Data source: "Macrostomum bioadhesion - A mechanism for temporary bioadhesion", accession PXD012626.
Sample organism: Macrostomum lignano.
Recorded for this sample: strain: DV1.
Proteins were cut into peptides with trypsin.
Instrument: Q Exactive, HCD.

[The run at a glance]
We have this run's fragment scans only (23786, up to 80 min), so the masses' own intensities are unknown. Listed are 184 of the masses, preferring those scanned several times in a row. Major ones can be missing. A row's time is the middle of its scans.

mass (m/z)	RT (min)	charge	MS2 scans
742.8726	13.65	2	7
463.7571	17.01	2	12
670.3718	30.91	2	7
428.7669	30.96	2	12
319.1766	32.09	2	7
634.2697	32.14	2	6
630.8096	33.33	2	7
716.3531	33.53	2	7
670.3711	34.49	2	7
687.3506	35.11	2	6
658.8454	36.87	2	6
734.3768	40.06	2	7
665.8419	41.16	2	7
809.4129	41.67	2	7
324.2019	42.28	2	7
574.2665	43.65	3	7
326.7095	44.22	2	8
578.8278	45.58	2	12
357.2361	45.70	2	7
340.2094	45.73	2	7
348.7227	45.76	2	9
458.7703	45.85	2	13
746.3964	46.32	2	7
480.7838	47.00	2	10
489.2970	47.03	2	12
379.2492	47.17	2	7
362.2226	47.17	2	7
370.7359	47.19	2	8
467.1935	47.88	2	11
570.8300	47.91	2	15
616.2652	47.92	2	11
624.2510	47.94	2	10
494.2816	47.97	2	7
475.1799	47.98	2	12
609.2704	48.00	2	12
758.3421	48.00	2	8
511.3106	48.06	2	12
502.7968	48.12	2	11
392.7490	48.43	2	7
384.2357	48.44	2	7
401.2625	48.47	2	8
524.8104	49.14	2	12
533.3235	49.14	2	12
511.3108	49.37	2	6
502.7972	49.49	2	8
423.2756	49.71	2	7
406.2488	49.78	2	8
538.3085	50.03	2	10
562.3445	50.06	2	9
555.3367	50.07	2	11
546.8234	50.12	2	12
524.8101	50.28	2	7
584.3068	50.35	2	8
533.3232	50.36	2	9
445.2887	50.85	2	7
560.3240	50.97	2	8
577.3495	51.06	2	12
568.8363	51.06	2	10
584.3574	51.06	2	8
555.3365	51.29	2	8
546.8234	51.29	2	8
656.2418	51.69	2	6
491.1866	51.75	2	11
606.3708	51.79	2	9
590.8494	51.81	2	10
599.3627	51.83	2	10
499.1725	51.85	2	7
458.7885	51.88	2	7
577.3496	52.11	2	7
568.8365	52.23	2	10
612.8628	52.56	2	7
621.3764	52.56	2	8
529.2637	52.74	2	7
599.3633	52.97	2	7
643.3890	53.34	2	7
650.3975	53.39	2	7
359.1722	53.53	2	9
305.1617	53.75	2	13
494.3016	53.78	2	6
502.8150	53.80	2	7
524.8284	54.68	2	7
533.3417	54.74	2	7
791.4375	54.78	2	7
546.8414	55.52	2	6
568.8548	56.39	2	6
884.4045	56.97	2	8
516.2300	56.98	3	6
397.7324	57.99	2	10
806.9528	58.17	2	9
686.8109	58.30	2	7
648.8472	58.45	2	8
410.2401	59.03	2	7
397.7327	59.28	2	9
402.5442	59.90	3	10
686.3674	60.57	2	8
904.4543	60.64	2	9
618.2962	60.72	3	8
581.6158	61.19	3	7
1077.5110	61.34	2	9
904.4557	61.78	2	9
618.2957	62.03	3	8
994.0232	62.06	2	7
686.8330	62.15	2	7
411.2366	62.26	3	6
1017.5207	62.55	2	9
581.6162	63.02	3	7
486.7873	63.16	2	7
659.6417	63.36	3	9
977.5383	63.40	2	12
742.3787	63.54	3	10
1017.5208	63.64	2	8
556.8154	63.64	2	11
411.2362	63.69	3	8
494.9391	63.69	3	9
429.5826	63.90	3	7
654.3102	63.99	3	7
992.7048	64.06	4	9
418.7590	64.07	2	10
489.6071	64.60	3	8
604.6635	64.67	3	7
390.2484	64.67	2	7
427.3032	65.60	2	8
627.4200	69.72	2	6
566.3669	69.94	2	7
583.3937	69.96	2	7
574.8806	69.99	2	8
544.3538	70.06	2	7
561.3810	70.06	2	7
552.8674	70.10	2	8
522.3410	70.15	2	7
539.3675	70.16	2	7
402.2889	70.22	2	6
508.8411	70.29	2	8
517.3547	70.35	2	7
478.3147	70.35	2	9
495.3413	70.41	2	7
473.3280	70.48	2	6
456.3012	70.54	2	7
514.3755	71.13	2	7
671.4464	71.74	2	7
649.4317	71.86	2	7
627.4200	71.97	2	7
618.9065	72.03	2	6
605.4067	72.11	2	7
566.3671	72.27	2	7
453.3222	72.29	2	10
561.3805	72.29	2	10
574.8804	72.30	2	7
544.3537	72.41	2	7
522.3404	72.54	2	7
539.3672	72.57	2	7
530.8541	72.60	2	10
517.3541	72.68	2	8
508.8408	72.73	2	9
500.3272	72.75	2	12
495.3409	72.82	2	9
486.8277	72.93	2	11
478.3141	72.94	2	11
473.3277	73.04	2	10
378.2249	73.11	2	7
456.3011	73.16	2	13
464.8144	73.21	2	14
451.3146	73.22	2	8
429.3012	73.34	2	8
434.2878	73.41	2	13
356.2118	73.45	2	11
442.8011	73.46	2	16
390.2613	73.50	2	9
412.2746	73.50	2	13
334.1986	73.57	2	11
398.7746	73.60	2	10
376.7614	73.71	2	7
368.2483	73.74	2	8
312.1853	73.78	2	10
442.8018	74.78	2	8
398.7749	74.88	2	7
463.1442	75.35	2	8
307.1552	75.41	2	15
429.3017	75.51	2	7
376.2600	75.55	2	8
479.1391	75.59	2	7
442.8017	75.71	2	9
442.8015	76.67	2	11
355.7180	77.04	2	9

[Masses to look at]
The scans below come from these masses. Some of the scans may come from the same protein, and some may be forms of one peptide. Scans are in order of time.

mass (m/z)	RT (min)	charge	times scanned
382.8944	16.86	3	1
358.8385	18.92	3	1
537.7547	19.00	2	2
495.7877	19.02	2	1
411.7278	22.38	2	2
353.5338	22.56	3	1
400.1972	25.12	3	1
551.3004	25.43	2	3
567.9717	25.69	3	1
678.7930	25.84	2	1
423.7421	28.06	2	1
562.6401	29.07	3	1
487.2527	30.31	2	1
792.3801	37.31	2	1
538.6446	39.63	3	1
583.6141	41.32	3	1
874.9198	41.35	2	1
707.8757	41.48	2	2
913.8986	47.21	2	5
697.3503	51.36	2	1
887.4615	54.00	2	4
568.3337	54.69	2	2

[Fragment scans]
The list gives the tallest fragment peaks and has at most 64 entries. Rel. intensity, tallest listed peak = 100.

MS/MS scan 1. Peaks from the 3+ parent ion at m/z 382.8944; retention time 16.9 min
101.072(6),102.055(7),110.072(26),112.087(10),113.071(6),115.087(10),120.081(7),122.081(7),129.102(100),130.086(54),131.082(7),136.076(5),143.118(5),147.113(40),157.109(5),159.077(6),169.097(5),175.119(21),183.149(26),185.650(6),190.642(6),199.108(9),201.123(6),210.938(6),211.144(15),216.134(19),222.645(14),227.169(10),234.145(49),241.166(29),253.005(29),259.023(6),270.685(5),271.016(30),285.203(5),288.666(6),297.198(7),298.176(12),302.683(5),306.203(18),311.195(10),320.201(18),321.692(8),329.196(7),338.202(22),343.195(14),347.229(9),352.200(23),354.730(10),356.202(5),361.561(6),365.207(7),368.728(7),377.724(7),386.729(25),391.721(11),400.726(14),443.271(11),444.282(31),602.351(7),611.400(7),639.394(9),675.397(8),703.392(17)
Likeliest peptide: RKLM(ox)SAPLSK
Certainty: 0.99
Marked peaks: [(129.10, "y1-18"), (130.09, "y1-17"), (234.15, "y2"), (147.11, "y1"), (444.28, "y4"), (352.20, "b6(2+)"), (216.13, "y2-18"), (703.39, "b6"), (343.20, "b6-18(2+)"), (400.73, "b7(2+)"), (222.65, "y4(2+)"), (298.18, "internal PLS"), (391.72, "b7-18(2+)"), (112.09, "imm R-17"), (639.39, "b6-64"), (347.23, "y3"), (675.40, "a6"), (602.35, "y6"), (190.64, "b3-18(2+)"), (361.56, "p-64(3+)"), (285.20, "b2")]

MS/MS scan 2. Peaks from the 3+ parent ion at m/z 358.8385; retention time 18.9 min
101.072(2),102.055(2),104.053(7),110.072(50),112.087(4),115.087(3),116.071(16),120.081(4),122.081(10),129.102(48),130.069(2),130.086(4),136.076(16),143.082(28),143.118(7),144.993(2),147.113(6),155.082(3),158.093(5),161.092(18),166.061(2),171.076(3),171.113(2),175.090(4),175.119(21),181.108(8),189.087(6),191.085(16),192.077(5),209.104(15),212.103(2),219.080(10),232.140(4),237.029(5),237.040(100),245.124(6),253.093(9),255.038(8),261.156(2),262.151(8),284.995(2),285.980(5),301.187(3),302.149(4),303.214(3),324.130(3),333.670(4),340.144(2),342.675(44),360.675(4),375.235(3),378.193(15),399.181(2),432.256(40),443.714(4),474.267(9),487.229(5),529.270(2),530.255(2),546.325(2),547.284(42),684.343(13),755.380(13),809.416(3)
Likeliest peptide: TSMAHDGLSR
Certainty: 0.99
Marked peaks: [(110.07, "imm H"), (342.68, "y6(2+)"), (547.28, "y5"), (432.26, "y4"), (175.12, "y1"), (161.09, "a2"), (191.09, "internal SM-28"), (378.19, "y7(2+)"), (209.10, "internal AH"), (684.34, "y6"), (755.38, "y7"), (219.08, "internal SM"), (253.09, "internal HD"), (262.15, "y2"), (181.11, "internal AH-28"), (104.05, "imm M"), (143.12, "internal GL-28"), (189.09, "b2"), (245.12, "y2-17"), (487.23, "y9(2+)"), (158.09, "y1-17"), (443.71, "y8(2+)"), (333.67, "y6-18(2+)"), (112.09, "imm R-17"), (324.13, "internal AHD"), (171.08, "b2-18"), (375.24, "y3"), (340.14, "internal MAH"), (529.27, "y5-18"), (171.11, "internal GL"), (530.26, "y5-17")]

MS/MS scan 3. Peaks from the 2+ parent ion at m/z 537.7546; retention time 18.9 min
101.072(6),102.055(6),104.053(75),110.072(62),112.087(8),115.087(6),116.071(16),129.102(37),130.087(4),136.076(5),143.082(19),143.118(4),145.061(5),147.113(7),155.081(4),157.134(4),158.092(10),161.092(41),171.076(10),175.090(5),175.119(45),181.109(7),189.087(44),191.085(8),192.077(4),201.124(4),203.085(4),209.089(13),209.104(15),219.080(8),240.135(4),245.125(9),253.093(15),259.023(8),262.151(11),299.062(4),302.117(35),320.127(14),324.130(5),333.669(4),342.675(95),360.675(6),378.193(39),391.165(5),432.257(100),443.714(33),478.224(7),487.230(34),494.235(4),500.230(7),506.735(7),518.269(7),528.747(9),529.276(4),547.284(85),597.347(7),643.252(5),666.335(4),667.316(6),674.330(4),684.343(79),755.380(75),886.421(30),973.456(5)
Same neutral mass as scan 2, in a different charge state and at about the same time. Shared peaks include scan 2's y4, y5, y6, y6(2+), y7, y7(2+), y8(2+) and y9(2+).
Likeliest peptide: TSMAHDGLSR
Certainty: 0.99
Marked peaks: [(432.26, "y4"), (342.68, "y6(2+)"), (547.28, "y5"), (684.34, "y6"), (104.05, "imm M"), (755.38, "y7"), (110.07, "imm H"), (175.12, "y1"), (189.09, "b2"), (161.09, "a2"), (378.19, "y7(2+)"), (302.12, "b3-18"), (487.23, "y9(2+)"), (443.71, "y8(2+)"), (886.42, "y8"), (209.10, "internal AH"), (253.09, "internal HD"), (320.13, "b3"), (262.15, "y2"), (158.09, "y1-17"), (171.08, "b2-18"), (528.75, "p-18(2+)"), (245.13, "y2-17"), (219.08, "internal SM"), (191.09, "internal SM-28"), (112.09, "imm R-17"), (478.22, "y9-18(2+)"), (181.11, "internal AH-28"), (667.32, "y6-17"), (973.46, "y9"), (175.09, "internal MA-28"), (324.13, "internal AHD"), (391.17, "b4"), (643.25, "b6"), (333.67, "y6-18(2+)"), (666.34, "y6-18"), (203.09, "internal MA"), (201.12, "internal LS"), (529.28, "y5-18")]

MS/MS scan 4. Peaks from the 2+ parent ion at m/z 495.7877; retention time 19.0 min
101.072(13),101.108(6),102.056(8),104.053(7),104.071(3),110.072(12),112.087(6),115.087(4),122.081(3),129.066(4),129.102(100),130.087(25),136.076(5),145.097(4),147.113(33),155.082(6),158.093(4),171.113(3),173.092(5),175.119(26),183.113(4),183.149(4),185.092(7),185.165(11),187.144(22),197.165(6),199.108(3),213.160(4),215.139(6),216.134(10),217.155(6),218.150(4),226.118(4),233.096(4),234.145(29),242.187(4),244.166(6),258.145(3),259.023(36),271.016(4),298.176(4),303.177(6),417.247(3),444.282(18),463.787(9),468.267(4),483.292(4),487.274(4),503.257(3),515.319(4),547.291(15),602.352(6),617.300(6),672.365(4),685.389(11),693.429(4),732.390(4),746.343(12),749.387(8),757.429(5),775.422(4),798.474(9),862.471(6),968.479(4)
Compared with scan 1, this peptide measures about 156.10 Da lighter. Recurring here: scan 1's y1, y2, y4 and y6. Moved by the same mass: that scan's b6 to 547.29 (b5 here).
Likeliest peptide: KLM(ox)SAPLSK
Certainty: 0.99
Marked peaks: [(129.10, "y1-18"), (147.11, "y1"), (234.15, "y2"), (130.09, "y1-17"), (444.28, "y4"), (547.29, "b5"), (685.39, "y7-64"), (216.13, "y2-18"), (463.79, "p-64(2+)"), (798.47, "y8-64"), (749.39, "y7"), (104.05, "imm M"), (602.35, "y6"), (101.11, "a1"), (862.47, "y8"), (757.43, "b7"), (242.19, "b2"), (693.43, "b7-64"), (483.29, "b5-64"), (487.27, "p-17(2+)"), (298.18, "internal PLS"), (515.32, "y5")]

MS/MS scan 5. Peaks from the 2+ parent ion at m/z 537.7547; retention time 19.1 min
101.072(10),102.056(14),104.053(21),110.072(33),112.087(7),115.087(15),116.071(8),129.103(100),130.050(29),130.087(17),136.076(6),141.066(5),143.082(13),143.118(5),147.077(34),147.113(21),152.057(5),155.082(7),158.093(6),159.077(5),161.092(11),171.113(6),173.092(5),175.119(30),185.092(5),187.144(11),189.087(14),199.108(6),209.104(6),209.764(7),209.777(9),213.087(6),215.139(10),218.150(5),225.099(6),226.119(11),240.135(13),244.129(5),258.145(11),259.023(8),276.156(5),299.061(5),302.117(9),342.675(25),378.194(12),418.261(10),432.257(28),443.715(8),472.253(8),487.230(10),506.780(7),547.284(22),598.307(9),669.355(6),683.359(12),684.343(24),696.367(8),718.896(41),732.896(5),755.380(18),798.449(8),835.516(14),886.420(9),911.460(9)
Same precursor as scan 3 and at about the same time. Recurring here: that scan's y5, y6, y6(2+), y7, y7(2+), y8, y8(2+) and y9(2+).
Likeliest peptide: TSMAHDGLSR
Certainty: 0.99
Marked peaks: [(110.07, "imm H"), (175.12, "y1"), (432.26, "y4"), (342.68, "y6(2+)"), (684.34, "y6"), (547.28, "y5"), (104.05, "imm M"), (755.38, "y7"), (189.09, "b2"), (240.14, "internal GLS-18"), (378.19, "y7(2+)"), (258.15, "internal GLS"), (161.09, "a2"), (487.23, "y9(2+)"), (302.12, "b3-18"), (886.42, "y8"), (443.72, "y8(2+)"), (112.09, "imm R-17"), (158.09, "y1-17")]

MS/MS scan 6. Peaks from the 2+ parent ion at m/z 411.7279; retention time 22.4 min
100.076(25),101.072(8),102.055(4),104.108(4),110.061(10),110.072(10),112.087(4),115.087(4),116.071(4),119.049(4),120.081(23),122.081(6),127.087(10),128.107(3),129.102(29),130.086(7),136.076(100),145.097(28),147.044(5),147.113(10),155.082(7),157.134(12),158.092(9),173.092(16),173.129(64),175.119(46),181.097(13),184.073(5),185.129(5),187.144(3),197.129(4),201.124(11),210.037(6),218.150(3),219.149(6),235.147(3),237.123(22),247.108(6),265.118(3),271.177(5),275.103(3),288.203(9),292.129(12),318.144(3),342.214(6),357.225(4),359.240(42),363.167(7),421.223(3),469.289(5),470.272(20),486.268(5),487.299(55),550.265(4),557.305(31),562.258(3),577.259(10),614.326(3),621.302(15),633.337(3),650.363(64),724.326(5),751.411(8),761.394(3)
Likeliest peptide: ATYQAIR
Certainty: 0.99
Marked peaks: [(136.08, "imm Y"), (650.36, "y5"), (487.30, "y4"), (175.12, "y1"), (359.24, "y3"), (145.10, "a2"), (237.12, "internal TY-28"), (470.27, "y4-17"), (173.09, "b2"), (157.13, "internal AI-28"), (292.13, "internal YQ"), (288.20, "y2"), (158.09, "y1-17"), (751.41, "y6"), (101.07, "imm Q"), (363.17, "internal YQA"), (155.08, "b2-18"), (342.21, "y3-17"), (247.11, "internal TY-18"), (271.18, "y2-17"), (469.29, "y4-18"), (185.13, "internal AI"), (112.09, "imm R-17"), (318.14, "b3-18"), (633.34, "y5-17"), (265.12, "internal TY")]

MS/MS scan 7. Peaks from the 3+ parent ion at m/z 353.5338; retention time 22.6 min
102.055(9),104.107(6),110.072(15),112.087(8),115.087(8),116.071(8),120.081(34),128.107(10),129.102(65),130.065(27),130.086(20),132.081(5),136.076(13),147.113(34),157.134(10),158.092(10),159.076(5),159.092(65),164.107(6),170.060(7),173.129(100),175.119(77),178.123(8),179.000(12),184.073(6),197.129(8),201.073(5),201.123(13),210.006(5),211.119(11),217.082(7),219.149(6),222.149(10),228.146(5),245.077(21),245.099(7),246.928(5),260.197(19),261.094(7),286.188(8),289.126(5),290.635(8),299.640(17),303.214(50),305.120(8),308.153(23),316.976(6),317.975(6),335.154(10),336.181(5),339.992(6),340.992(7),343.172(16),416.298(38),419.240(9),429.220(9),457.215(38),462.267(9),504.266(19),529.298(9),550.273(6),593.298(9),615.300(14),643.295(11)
Likeliest peptide: ARDNWLKR
Certainty: 0.99
Marked peaks: [(175.12, "y1"), (159.09, "imm W"), (303.21, "y2"), (416.30, "y3"), (457.22, "b4"), (343.17, "b3"), (615.30, "a5"), (643.30, "b5"), (211.12, "b2-17"), (158.09, "y1-17"), (429.22, "a4"), (286.19, "y2-17"), (112.09, "imm R-17"), (228.15, "b2")]

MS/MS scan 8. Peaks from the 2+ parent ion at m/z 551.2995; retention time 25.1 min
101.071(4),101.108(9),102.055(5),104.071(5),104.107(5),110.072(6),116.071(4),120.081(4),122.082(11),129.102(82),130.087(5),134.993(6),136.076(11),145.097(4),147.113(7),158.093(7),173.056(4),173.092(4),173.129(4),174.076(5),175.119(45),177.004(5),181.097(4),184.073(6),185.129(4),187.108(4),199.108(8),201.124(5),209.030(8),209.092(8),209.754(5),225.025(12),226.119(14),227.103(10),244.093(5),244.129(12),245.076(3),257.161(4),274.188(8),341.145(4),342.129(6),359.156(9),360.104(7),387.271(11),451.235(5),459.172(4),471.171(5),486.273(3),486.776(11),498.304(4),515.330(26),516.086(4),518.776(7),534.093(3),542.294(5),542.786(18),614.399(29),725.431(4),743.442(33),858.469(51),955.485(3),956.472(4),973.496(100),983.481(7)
Likeliest peptide: KDDEVQLVR
Certainty: 0.99
Marked peaks: [(973.50, "y8"), (858.47, "y7"), (175.12, "y1"), (743.44, "y6"), (614.40, "y5"), (515.33, "y4"), (542.79, "p-17(2+)"), (226.12, "b2-18"), (244.13, "b2"), (387.27, "y3"), (227.10, "b2-17"), (359.16, "b3"), (101.11, "a1"), (274.19, "y2"), (360.10, "internal DDE"), (158.09, "y1-17"), (342.13, "b3-17"), (102.06, "imm E"), (542.29, "p-18(2+)"), (471.17, "b4-17"), (101.07, "imm Q"), (459.17, "internal DDEV"), (498.30, "y4-17"), (257.16, "y2-17"), (341.15, "b3-18"), (725.43, "y6-18"), (956.47, "y8-17"), (955.49, "y8-18"), (245.08, "internal DE")]

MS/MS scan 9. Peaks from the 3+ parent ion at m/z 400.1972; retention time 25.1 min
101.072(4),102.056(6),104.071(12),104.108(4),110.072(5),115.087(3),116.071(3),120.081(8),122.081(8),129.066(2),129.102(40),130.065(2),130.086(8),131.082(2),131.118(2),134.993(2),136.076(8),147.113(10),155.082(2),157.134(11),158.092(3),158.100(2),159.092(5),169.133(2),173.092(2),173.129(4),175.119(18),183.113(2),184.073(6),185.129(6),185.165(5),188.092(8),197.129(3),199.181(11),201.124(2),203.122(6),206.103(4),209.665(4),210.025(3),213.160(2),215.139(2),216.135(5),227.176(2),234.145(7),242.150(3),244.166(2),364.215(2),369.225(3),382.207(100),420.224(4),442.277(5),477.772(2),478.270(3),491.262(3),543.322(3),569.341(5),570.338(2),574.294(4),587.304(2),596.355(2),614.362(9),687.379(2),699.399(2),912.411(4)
Likeliest peptide: ASKYEEAWSK
Certainty: 0.90
Marked peaks: [(129.10, "y1-18"), (147.11, "y1"), (136.08, "imm Y"), (130.09, "y1-17"), (234.15, "y2"), (102.06, "imm E"), (216.14, "y2-18"), (159.09, "imm W"), (912.41, "y7"), (420.22, "y3"), (491.26, "y4"), (131.08, "a2")]

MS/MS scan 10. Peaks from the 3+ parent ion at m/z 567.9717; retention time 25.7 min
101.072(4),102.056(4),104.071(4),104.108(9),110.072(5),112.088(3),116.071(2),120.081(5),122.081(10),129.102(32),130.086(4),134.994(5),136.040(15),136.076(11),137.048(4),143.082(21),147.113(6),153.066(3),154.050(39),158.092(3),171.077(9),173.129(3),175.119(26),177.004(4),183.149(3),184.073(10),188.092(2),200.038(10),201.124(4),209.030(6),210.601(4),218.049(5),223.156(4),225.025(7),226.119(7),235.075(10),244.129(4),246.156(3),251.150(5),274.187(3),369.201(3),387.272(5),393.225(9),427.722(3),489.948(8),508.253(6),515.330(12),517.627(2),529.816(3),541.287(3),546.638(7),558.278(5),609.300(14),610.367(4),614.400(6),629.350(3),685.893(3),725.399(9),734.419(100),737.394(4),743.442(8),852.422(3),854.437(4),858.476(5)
Relative to scan 8, the neutral mass is about 600.31 Da heavier. Shared peaks include that scan's y1, y2, y3, y4, y5, y6 and y7.
Likeliest peptide: SM(ox)PIRKDDEVQLVR
Certainty: 0.99
Marked peaks: [(734.42, "y12(2+)"), (175.12, "y1"), (515.33, "y4"), (235.08, "b2"), (171.08, "b2-64"), (725.40, "internal PIRKDD"), (489.95, "y12(3+)"), (743.44, "y6"), (546.64, "p-64(3+)"), (614.40, "y5"), (387.27, "y3"), (858.48, "y7"), (610.37, "internal PIRKD"), (102.06, "imm E"), (101.07, "imm Q"), (112.09, "imm R-17"), (629.35, "y10(2+)"), (158.09, "y1-17"), (274.19, "y2"), (685.89, "y11(2+)")]

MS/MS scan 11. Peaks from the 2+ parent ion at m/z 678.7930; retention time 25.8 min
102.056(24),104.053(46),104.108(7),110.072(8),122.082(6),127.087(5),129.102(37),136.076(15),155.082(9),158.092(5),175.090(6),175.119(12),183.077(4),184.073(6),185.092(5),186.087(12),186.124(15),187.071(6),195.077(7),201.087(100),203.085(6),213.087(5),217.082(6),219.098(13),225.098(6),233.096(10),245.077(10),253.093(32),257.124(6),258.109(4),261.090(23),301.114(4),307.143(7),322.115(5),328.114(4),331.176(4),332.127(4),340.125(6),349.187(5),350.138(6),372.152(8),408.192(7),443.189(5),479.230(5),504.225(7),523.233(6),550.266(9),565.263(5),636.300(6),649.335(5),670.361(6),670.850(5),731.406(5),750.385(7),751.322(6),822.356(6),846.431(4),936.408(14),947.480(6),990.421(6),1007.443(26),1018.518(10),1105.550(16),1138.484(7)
Likeliest peptide: GKYSEADANAMEA
Certainty: 0.99
Marked peaks: [(201.09, "y2-18"), (104.05, "imm M"), (1007.44, "b10"), (102.06, "imm E"), (261.09, "internal ME"), (136.08, "imm Y"), (186.12, "b2"), (936.41, "b9"), (219.10, "y2"), (186.09, "internal AN"), (233.10, "internal ME-28"), (372.15, "internal ADAN"), (504.23, "b10(2+)"), (1138.48, "b11"), (203.09, "internal AM"), (350.14, "y3"), (751.32, "b7"), (636.30, "b6"), (175.09, "internal AM-28"), (187.07, "internal AD"), (822.36, "b8"), (990.42, "b10-17"), (257.12, "internal ANA"), (217.08, "internal SE"), (565.26, "b5"), (349.19, "b3"), (158.09, "internal AN-28"), (332.13, "y3-18"), (301.11, "internal DAN"), (258.11, "internal ADA"), (331.18, "b3-18")]

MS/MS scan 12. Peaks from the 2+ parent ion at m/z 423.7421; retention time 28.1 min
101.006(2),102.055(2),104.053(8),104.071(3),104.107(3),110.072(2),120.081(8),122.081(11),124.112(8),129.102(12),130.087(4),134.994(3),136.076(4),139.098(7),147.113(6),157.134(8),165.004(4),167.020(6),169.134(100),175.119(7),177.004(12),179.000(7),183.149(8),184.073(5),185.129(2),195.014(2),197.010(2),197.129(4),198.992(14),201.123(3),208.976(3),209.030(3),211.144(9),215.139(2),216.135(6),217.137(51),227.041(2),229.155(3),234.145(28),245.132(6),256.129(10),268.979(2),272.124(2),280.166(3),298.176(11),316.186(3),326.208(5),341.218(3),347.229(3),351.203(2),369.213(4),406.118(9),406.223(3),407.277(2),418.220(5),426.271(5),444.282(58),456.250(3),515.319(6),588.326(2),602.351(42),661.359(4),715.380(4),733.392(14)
Compared with scan 4, the neutral mass is about 144.09 Da lighter. Recurring here: scan 4's y1, y2, y4, y5 and y6.
Likeliest peptide: LMSAPLSK
Certainty: 0.99
Marked peaks: [(444.28, "y4"), (217.14, "a2"), (602.35, "y6"), (234.15, "y2"), (733.39, "y7"), (129.10, "y1-18"), (298.18, "internal PLS"), (256.13, "internal SAP"), (211.14, "internal PL"), (183.15, "internal PL-28"), (104.05, "imm M"), (216.14, "y2-18"), (245.13, "b2"), (147.11, "y1"), (515.32, "y5"), (426.27, "y4-18"), (130.09, "y1-17"), (715.38, "y7-18"), (369.21, "internal SAPL"), (347.23, "y3"), (201.12, "internal LS"), (280.17, "internal PLS-18")]

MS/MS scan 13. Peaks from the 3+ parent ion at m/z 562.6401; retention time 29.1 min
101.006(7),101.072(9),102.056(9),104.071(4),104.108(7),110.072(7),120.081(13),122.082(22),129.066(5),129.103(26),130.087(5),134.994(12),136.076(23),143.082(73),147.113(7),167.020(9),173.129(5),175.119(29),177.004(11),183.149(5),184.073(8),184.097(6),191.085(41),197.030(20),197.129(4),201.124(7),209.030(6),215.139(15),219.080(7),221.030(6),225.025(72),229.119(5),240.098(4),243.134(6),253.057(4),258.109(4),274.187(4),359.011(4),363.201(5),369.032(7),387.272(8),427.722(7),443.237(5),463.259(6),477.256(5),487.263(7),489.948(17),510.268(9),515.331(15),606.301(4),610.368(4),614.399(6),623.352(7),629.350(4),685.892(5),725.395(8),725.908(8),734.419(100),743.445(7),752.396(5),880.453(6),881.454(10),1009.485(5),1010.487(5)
Relative to scan 10, this peptide measures about 15.99 Da lighter. The peaks in common include that scan's y3, y4, y5, y6, y10(2+), y11(2+), y12(2+) and y12(3+). Moved by the same mass: scan 10's b2 to 219.08.
Likeliest peptide: SMPIRKDDEVQLVR
Certainty: 0.99
Marked peaks: [(734.42, "y12(2+)"), (191.09, "a2"), (175.12, "y1"), (489.95, "y12(3+)"), (515.33, "y4"), (101.07, "imm Q"), (102.06, "imm E"), (725.91, "y12-17(2+)"), (725.40, "internal PIRKDD"), (387.27, "y3"), (743.45, "y6"), (219.08, "b2"), (614.40, "y5"), (685.89, "y11(2+)"), (610.37, "internal PIRKD"), (274.19, "y2"), (629.35, "y10(2+)")]

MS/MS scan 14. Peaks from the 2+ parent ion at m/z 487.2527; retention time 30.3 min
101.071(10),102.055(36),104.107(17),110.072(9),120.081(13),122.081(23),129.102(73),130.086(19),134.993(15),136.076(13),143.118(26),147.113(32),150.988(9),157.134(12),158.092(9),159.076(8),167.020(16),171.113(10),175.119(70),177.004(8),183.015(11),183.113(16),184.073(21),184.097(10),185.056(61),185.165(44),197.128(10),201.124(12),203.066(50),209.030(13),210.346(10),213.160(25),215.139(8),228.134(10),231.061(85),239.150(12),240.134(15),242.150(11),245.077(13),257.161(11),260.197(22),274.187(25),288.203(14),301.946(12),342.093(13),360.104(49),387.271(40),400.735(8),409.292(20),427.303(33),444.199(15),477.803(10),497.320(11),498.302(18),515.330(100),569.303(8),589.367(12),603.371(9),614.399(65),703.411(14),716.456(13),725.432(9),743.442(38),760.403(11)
Relative to scan 8, this peptide measures about 128.09 Da lighter. Recurring here: scan 8's y1, y2, y3, y4, y5 and y6. Moved by the same mass: scan 8's b3 to 231.06 (b2 here).
Likeliest peptide: DDEVQLVR
Certainty: 0.99
Marked peaks: [(515.33, "y4"), (231.06, "b2"), (175.12, "y1"), (614.40, "y5"), (203.07, "a2"), (360.10, "b3"), (185.17, "internal LV-28"), (387.27, "y3"), (743.44, "y6"), (102.06, "imm E"), (213.16, "internal LV"), (274.19, "y2"), (498.30, "y4-17"), (342.09, "b3-18"), (245.08, "internal DE"), (497.32, "y4-18"), (257.16, "y2-17"), (242.15, "internal QL"), (228.13, "internal VQ"), (101.07, "imm Q"), (158.09, "y1-17"), (725.43, "y6-18")]

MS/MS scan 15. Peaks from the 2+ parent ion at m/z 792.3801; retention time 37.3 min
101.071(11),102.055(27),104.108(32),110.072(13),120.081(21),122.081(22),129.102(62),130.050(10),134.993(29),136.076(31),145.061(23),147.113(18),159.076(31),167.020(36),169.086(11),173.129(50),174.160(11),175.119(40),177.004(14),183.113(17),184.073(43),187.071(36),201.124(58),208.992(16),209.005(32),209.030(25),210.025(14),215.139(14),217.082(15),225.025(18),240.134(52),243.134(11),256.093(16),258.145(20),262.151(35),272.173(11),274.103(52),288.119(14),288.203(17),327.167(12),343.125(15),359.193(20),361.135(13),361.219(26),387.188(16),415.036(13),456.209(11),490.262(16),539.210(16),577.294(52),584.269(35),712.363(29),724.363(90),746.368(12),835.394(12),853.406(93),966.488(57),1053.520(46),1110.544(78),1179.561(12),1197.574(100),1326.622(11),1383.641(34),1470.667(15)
Likeliest peptide: LSGESGSLEFSEVSR
Certainty: 0.99
Marked peaks: [(1197.57, "y11"), (853.41, "y7"), (724.36, "y6"), (1110.54, "y10"), (201.12, "b2"), (966.49, "y8"), (240.13, "b3-18"), (274.10, "internal SGE"), (577.29, "y5"), (173.13, "a2"), (1053.52, "y9"), (175.12, "y1"), (187.07, "internal GE"), (262.15, "y2"), (1383.64, "y13"), (159.08, "internal GE-28"), (102.06, "imm E"), (361.22, "y3"), (145.06, "internal SG"), (120.08, "imm F"), (359.19, "a4"), (258.15, "b3"), (183.11, "b2-18"), (387.19, "b4"), (256.09, "internal SGE-18"), (490.26, "y4"), (1470.67, "y14"), (217.08, "internal ES"), (215.14, "internal LE-28"), (361.14, "internal SGES"), (1179.56, "y11-18"), (835.39, "y7-18"), (456.21, "b5-18"), (243.13, "internal LE"), (1326.62, "y12")]

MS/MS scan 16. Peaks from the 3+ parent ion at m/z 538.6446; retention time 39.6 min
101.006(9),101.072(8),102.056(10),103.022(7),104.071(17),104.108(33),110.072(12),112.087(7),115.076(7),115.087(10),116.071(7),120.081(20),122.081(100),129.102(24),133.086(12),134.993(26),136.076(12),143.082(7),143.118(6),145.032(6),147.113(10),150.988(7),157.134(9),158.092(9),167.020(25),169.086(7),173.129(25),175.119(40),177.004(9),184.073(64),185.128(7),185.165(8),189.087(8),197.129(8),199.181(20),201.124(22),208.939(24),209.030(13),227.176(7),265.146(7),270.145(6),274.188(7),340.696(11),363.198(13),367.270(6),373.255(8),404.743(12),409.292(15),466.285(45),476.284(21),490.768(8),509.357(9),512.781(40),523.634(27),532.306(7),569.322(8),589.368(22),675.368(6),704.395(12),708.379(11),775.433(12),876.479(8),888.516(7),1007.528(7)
Likeliest peptide: TDRRPVLADIISTR picked at isotope +1
Certainty: 0.99
Marked peaks: [(466.29, "y12(3+)"), (175.12, "y1"), (512.78, "b9(2+)"), (589.37, "y5"), (476.28, "y4"), (363.20, "y3"), (704.40, "y6"), (775.43, "y7"), (708.38, "b6-17"), (158.09, "y1-17"), (569.32, "b10(2+)"), (189.09, "a2"), (265.15, "b4(2+)"), (112.09, "imm R-17"), (888.52, "y8"), (1007.53, "b9-17"), (532.31, "p-18(3+)")]

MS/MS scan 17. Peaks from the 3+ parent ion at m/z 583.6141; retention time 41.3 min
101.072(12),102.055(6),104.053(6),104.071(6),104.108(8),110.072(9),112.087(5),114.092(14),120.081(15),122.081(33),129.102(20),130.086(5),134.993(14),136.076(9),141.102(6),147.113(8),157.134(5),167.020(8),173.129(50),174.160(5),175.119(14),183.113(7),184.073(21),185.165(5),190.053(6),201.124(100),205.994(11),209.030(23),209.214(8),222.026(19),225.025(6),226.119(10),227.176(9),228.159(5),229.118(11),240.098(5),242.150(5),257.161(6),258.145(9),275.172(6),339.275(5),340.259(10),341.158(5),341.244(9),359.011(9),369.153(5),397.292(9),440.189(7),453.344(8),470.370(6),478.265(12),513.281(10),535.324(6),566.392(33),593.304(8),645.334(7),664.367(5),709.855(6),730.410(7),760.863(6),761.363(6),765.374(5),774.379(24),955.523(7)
Likeliest peptide: DLGSSHASQAMEFLQK
Certainty: 0.90
Marked peaks: [(201.12, "a2"), (129.10, "y1-18"), (120.08, "imm F"), (101.07, "imm Q"), (229.12, "b2"), (258.15, "a3"), (110.07, "imm H"), (147.11, "y1"), (102.06, "imm E"), (104.05, "imm M"), (761.36, "y14(2+)+i"), (275.17, "y2"), (760.86, "y14(2+)"), (535.32, "y4"), (257.16, "y2-18"), (369.15, "internal GSSH"), (664.37, "y5"), (130.09, "y1-17")]

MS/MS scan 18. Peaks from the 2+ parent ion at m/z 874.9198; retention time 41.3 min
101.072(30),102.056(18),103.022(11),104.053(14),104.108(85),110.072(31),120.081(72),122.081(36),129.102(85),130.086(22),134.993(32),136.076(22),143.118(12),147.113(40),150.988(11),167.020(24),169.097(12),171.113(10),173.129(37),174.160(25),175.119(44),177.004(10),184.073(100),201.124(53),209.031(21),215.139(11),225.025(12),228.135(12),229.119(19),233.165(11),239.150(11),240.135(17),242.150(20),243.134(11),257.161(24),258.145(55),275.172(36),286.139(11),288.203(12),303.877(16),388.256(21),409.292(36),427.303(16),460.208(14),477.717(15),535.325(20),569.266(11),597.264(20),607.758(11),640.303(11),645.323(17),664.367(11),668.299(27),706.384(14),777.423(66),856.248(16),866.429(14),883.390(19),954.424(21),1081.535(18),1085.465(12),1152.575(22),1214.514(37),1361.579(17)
Same neutral mass as scan 17, in a different charge state and at about the same time. Recurring here: that scan's b2, y1, y2, y4 and y5.
Likeliest peptide: DLGSSHASQAMEFLQK
Certainty: 0.99
Marked peaks: [(129.10, "y1-18"), (120.08, "imm F"), (258.15, "a3"), (201.12, "a2"), (147.11, "y1"), (1214.51, "b12"), (275.17, "y2"), (110.07, "imm H"), (101.07, "imm Q"), (668.30, "b7"), (257.16, "y2-18"), (1152.58, "y10"), (130.09, "y1-17"), (954.42, "b10"), (388.26, "y3"), (597.26, "b6"), (535.33, "y4"), (242.15, "internal LQ"), (229.12, "b2"), (883.39, "b9"), (102.06, "imm E"), (1081.54, "y9"), (645.32, "y11(2+)"), (1361.58, "b13"), (477.72, "b10(2+)"), (104.05, "imm M"), (460.21, "b5"), (1085.47, "b11"), (143.12, "internal LG-28"), (640.30, "a7"), (286.14, "b3"), (569.27, "a6"), (607.76, "b12(2+)"), (664.37, "y5"), (171.11, "internal LG")]

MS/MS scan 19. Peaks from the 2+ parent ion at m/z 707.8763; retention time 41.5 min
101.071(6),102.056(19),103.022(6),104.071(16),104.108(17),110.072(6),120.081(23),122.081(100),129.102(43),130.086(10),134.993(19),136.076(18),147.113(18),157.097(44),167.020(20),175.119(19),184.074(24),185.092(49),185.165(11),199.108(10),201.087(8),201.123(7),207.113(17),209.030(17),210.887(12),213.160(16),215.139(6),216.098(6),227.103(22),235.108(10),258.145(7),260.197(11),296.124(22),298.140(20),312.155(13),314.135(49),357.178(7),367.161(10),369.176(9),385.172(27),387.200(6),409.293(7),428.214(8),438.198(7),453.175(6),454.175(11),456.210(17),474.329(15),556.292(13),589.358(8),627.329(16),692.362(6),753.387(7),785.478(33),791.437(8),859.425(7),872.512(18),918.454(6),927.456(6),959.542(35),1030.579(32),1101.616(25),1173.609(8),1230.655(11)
Likeliest peptide: SPEAASSPVDTLLK
Certainty: 0.99
Marked peaks: [(185.09, "b2"), (314.14, "b3"), (157.10, "a2"), (129.10, "y1-18"), (959.54, "y9"), (785.48, "y7"), (1030.58, "y10"), (385.17, "b4"), (1101.62, "y11"), (227.10, "internal PE"), (296.12, "b3-18"), (298.14, "internal PEA"), (102.06, "imm E"), (147.11, "y1"), (872.51, "y8"), (456.21, "b5"), (474.33, "y4"), (312.16, "internal PVD"), (260.20, "y2"), (1230.66, "y12"), (199.11, "internal PE-28"), (367.16, "b4-18"), (130.09, "y1-17"), (369.18, "internal PEAA"), (201.09, "internal EA"), (428.21, "a5"), (589.36, "y5"), (357.18, "a4"), (438.20, "b5-18"), (215.14, "internal TL")]

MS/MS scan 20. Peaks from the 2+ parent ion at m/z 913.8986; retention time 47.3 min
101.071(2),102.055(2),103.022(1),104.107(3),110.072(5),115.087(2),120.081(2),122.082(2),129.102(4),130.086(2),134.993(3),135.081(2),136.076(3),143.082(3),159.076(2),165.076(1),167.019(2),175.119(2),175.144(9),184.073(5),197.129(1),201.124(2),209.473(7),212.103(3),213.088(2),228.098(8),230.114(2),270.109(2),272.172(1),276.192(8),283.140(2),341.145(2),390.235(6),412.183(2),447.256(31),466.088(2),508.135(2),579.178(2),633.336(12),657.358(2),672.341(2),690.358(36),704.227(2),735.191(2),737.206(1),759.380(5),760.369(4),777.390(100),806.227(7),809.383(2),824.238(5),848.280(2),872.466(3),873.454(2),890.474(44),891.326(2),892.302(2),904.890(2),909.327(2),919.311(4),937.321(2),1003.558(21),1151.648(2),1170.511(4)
Likeliest peptide: no peptide assigned

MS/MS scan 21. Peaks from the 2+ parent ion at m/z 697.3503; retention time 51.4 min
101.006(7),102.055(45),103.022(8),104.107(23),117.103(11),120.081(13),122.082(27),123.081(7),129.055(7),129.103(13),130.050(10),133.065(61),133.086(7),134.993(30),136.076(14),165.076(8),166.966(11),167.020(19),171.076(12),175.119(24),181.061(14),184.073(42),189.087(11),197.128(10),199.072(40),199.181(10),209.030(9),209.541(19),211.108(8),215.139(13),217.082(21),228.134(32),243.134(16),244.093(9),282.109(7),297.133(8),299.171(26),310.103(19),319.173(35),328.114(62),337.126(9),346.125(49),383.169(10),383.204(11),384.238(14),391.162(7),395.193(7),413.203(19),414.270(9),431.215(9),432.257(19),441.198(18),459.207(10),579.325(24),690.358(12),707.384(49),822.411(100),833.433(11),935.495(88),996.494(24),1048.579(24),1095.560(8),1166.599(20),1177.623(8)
Likeliest peptide: ESEIIDQFLGSR
Certainty: 0.99
Marked peaks: [(822.41, "y7"), (935.50, "y8"), (328.11, "b3-18"), (707.38, "y6"), (346.13, "b3"), (102.06, "a1"), (199.07, "b2-18"), (319.17, "y3"), (175.12, "y1"), (1048.58, "y9"), (579.33, "y5"), (217.08, "b2"), (432.26, "y4"), (441.20, "b4-18"), (243.13, "internal EI"), (120.08, "imm F"), (215.14, "internal EI-28"), (690.36, "y6-17"), (189.09, "a2"), (459.21, "b4"), (431.22, "a4"), (244.09, "internal DQ"), (1177.62, "y10"), (391.16, "internal DQF")]

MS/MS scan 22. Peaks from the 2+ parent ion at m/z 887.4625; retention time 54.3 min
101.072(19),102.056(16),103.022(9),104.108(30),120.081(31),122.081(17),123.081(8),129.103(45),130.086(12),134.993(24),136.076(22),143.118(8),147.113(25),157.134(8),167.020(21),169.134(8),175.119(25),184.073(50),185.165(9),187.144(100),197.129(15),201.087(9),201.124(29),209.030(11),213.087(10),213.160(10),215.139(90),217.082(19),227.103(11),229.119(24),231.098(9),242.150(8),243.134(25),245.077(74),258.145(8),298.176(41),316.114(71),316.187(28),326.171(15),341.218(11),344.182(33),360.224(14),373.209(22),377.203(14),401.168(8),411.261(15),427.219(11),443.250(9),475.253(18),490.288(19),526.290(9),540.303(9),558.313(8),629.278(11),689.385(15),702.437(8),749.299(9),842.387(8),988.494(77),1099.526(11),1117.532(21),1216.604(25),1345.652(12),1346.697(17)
Likeliest peptide: TITLEVEPSDTIDNVK
Certainty: 0.99
Marked peaks: [(187.14, "a2"), (215.14, "b2"), (988.49, "y9"), (129.10, "y1-18"), (298.18, "b3-18"), (344.18, "internal TLE"), (316.19, "b3"), (147.11, "y1"), (1216.60, "y11"), (1117.53, "y10"), (475.25, "y4"), (102.06, "imm E"), (411.26, "b4-18"), (689.39, "y6"), (197.13, "b2-18"), (326.17, "internal VEP"), (360.22, "y3"), (1345.65, "y12"), (130.09, "y1-17"), (1099.53, "y10-18"), (629.28, "internal PSDTID"), (443.25, "internal TLEV"), (540.30, "b5-18"), (558.31, "b5"), (401.17, "internal PSDT")]

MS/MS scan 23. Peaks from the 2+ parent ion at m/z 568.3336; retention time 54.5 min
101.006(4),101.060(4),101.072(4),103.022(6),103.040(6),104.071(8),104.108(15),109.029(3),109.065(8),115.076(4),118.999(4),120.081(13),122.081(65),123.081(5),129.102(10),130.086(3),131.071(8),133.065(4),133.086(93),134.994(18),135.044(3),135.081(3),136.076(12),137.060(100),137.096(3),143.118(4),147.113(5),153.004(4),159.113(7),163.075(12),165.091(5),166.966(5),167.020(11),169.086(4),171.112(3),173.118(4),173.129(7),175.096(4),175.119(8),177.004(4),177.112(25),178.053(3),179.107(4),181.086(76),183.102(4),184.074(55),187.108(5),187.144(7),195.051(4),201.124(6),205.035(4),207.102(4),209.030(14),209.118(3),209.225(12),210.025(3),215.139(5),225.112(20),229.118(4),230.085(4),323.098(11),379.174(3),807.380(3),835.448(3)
Likeliest peptide: no confident match

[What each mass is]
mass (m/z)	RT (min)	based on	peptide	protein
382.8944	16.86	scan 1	RKLM(ox)SAPLSK	KOW domain-containing protein (A0A267EK55)
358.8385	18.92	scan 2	TSMAHDGLSR	40S ribosomal protein S12 (A0A267FMV0)
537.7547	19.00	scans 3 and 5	TSMAHDGLSR	40S ribosomal protein S12 (A0A267FMV0)
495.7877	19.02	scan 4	KLM(ox)SAPLSK	KOW domain-containing protein (A0A267EK55)
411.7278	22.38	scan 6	ATYQAIR	Small ribosomal subunit protein uS5 (A0A1I8HXS2)
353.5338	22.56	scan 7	ARDNWLKR	UspA domain-containing protein (A0A267FK68)
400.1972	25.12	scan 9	ASKYEEAWSK	UspA domain-containing protein (A0A267FK68)
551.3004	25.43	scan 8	KDDEVQLVR	KOW domain-containing protein (A0A267EK55)
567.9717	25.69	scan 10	SM(ox)PIRKDDEVQLVR	KOW domain-containing protein (A0A267EK55)
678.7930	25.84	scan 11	GKYSEADANAMEA	KOW domain-containing protein (A0A267EK55)
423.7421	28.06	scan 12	LMSAPLSK	KOW domain-containing protein (A0A267EK55)
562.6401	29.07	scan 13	SMPIRKDDEVQLVR	KOW domain-containing protein (A0A267EK55)
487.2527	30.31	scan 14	DDEVQLVR	KOW domain-containing protein (A0A267EK55)
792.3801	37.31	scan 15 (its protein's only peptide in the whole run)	LSGESGSLEFSEVSR	Gelsolin-like domain-containing protein (A0A267FTU3) (rests on one peptide)
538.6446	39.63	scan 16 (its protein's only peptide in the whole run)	TDRRPVLADIISTR picked at isotope +1	Oxysterol-binding protein (A0A1I8GRA1) (rests on one peptide)
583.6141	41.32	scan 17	DLGSSHASQAMEFLQK	40S ribosomal protein S12 (A0A267FMV0)
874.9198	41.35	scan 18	DLGSSHASQAMEFLQK	40S ribosomal protein S12 (A0A267FMV0)
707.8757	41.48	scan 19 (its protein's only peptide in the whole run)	SPEAASSPVDTLLK	Serine protease 12 (A0A267FDY5) (rests on one peptide)
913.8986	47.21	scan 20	unlabelled	-
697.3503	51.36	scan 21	ESEIIDQFLGSR	Small ribosomal subunit protein uS5 (A0A1I8HXS2)
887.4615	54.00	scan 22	TITLEVEPSDTIDNVK	Ubiquitin-like domain-containing protein (A0A267GWY9)
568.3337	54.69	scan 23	unlabelled	-

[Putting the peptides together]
- Scans 1, 4, 8, 10, 11, 12, 13 and 14: 7 peptides of KOW domain-containing protein (BOX15_Mlig026409g1, A0A267EK55). These scans cover residues 29-38, 48-61 and 135-147 of its 147 residues.
- Scans 2, 3, 5, 17 and 18: 2 peptides of 40S ribosomal protein S12 (BOX15_Mlig006428g1, A0A267FMV0). These scans cover residues 42-51 and 131-146 of its 149 residues.
- Scans 6 and 21: 2 peptides of Small ribosomal subunit protein uS5 (A0A1I8HXS2). These scans cover residues 86-97 and 235-241 of its 810 residues.
- Scans 7 and 9: 2 peptides of UspA domain-containing protein (BOX15_Mlig030568g1, A0A267FK68). These scans cover residues 59-68 and 80-87 of its 162 residues.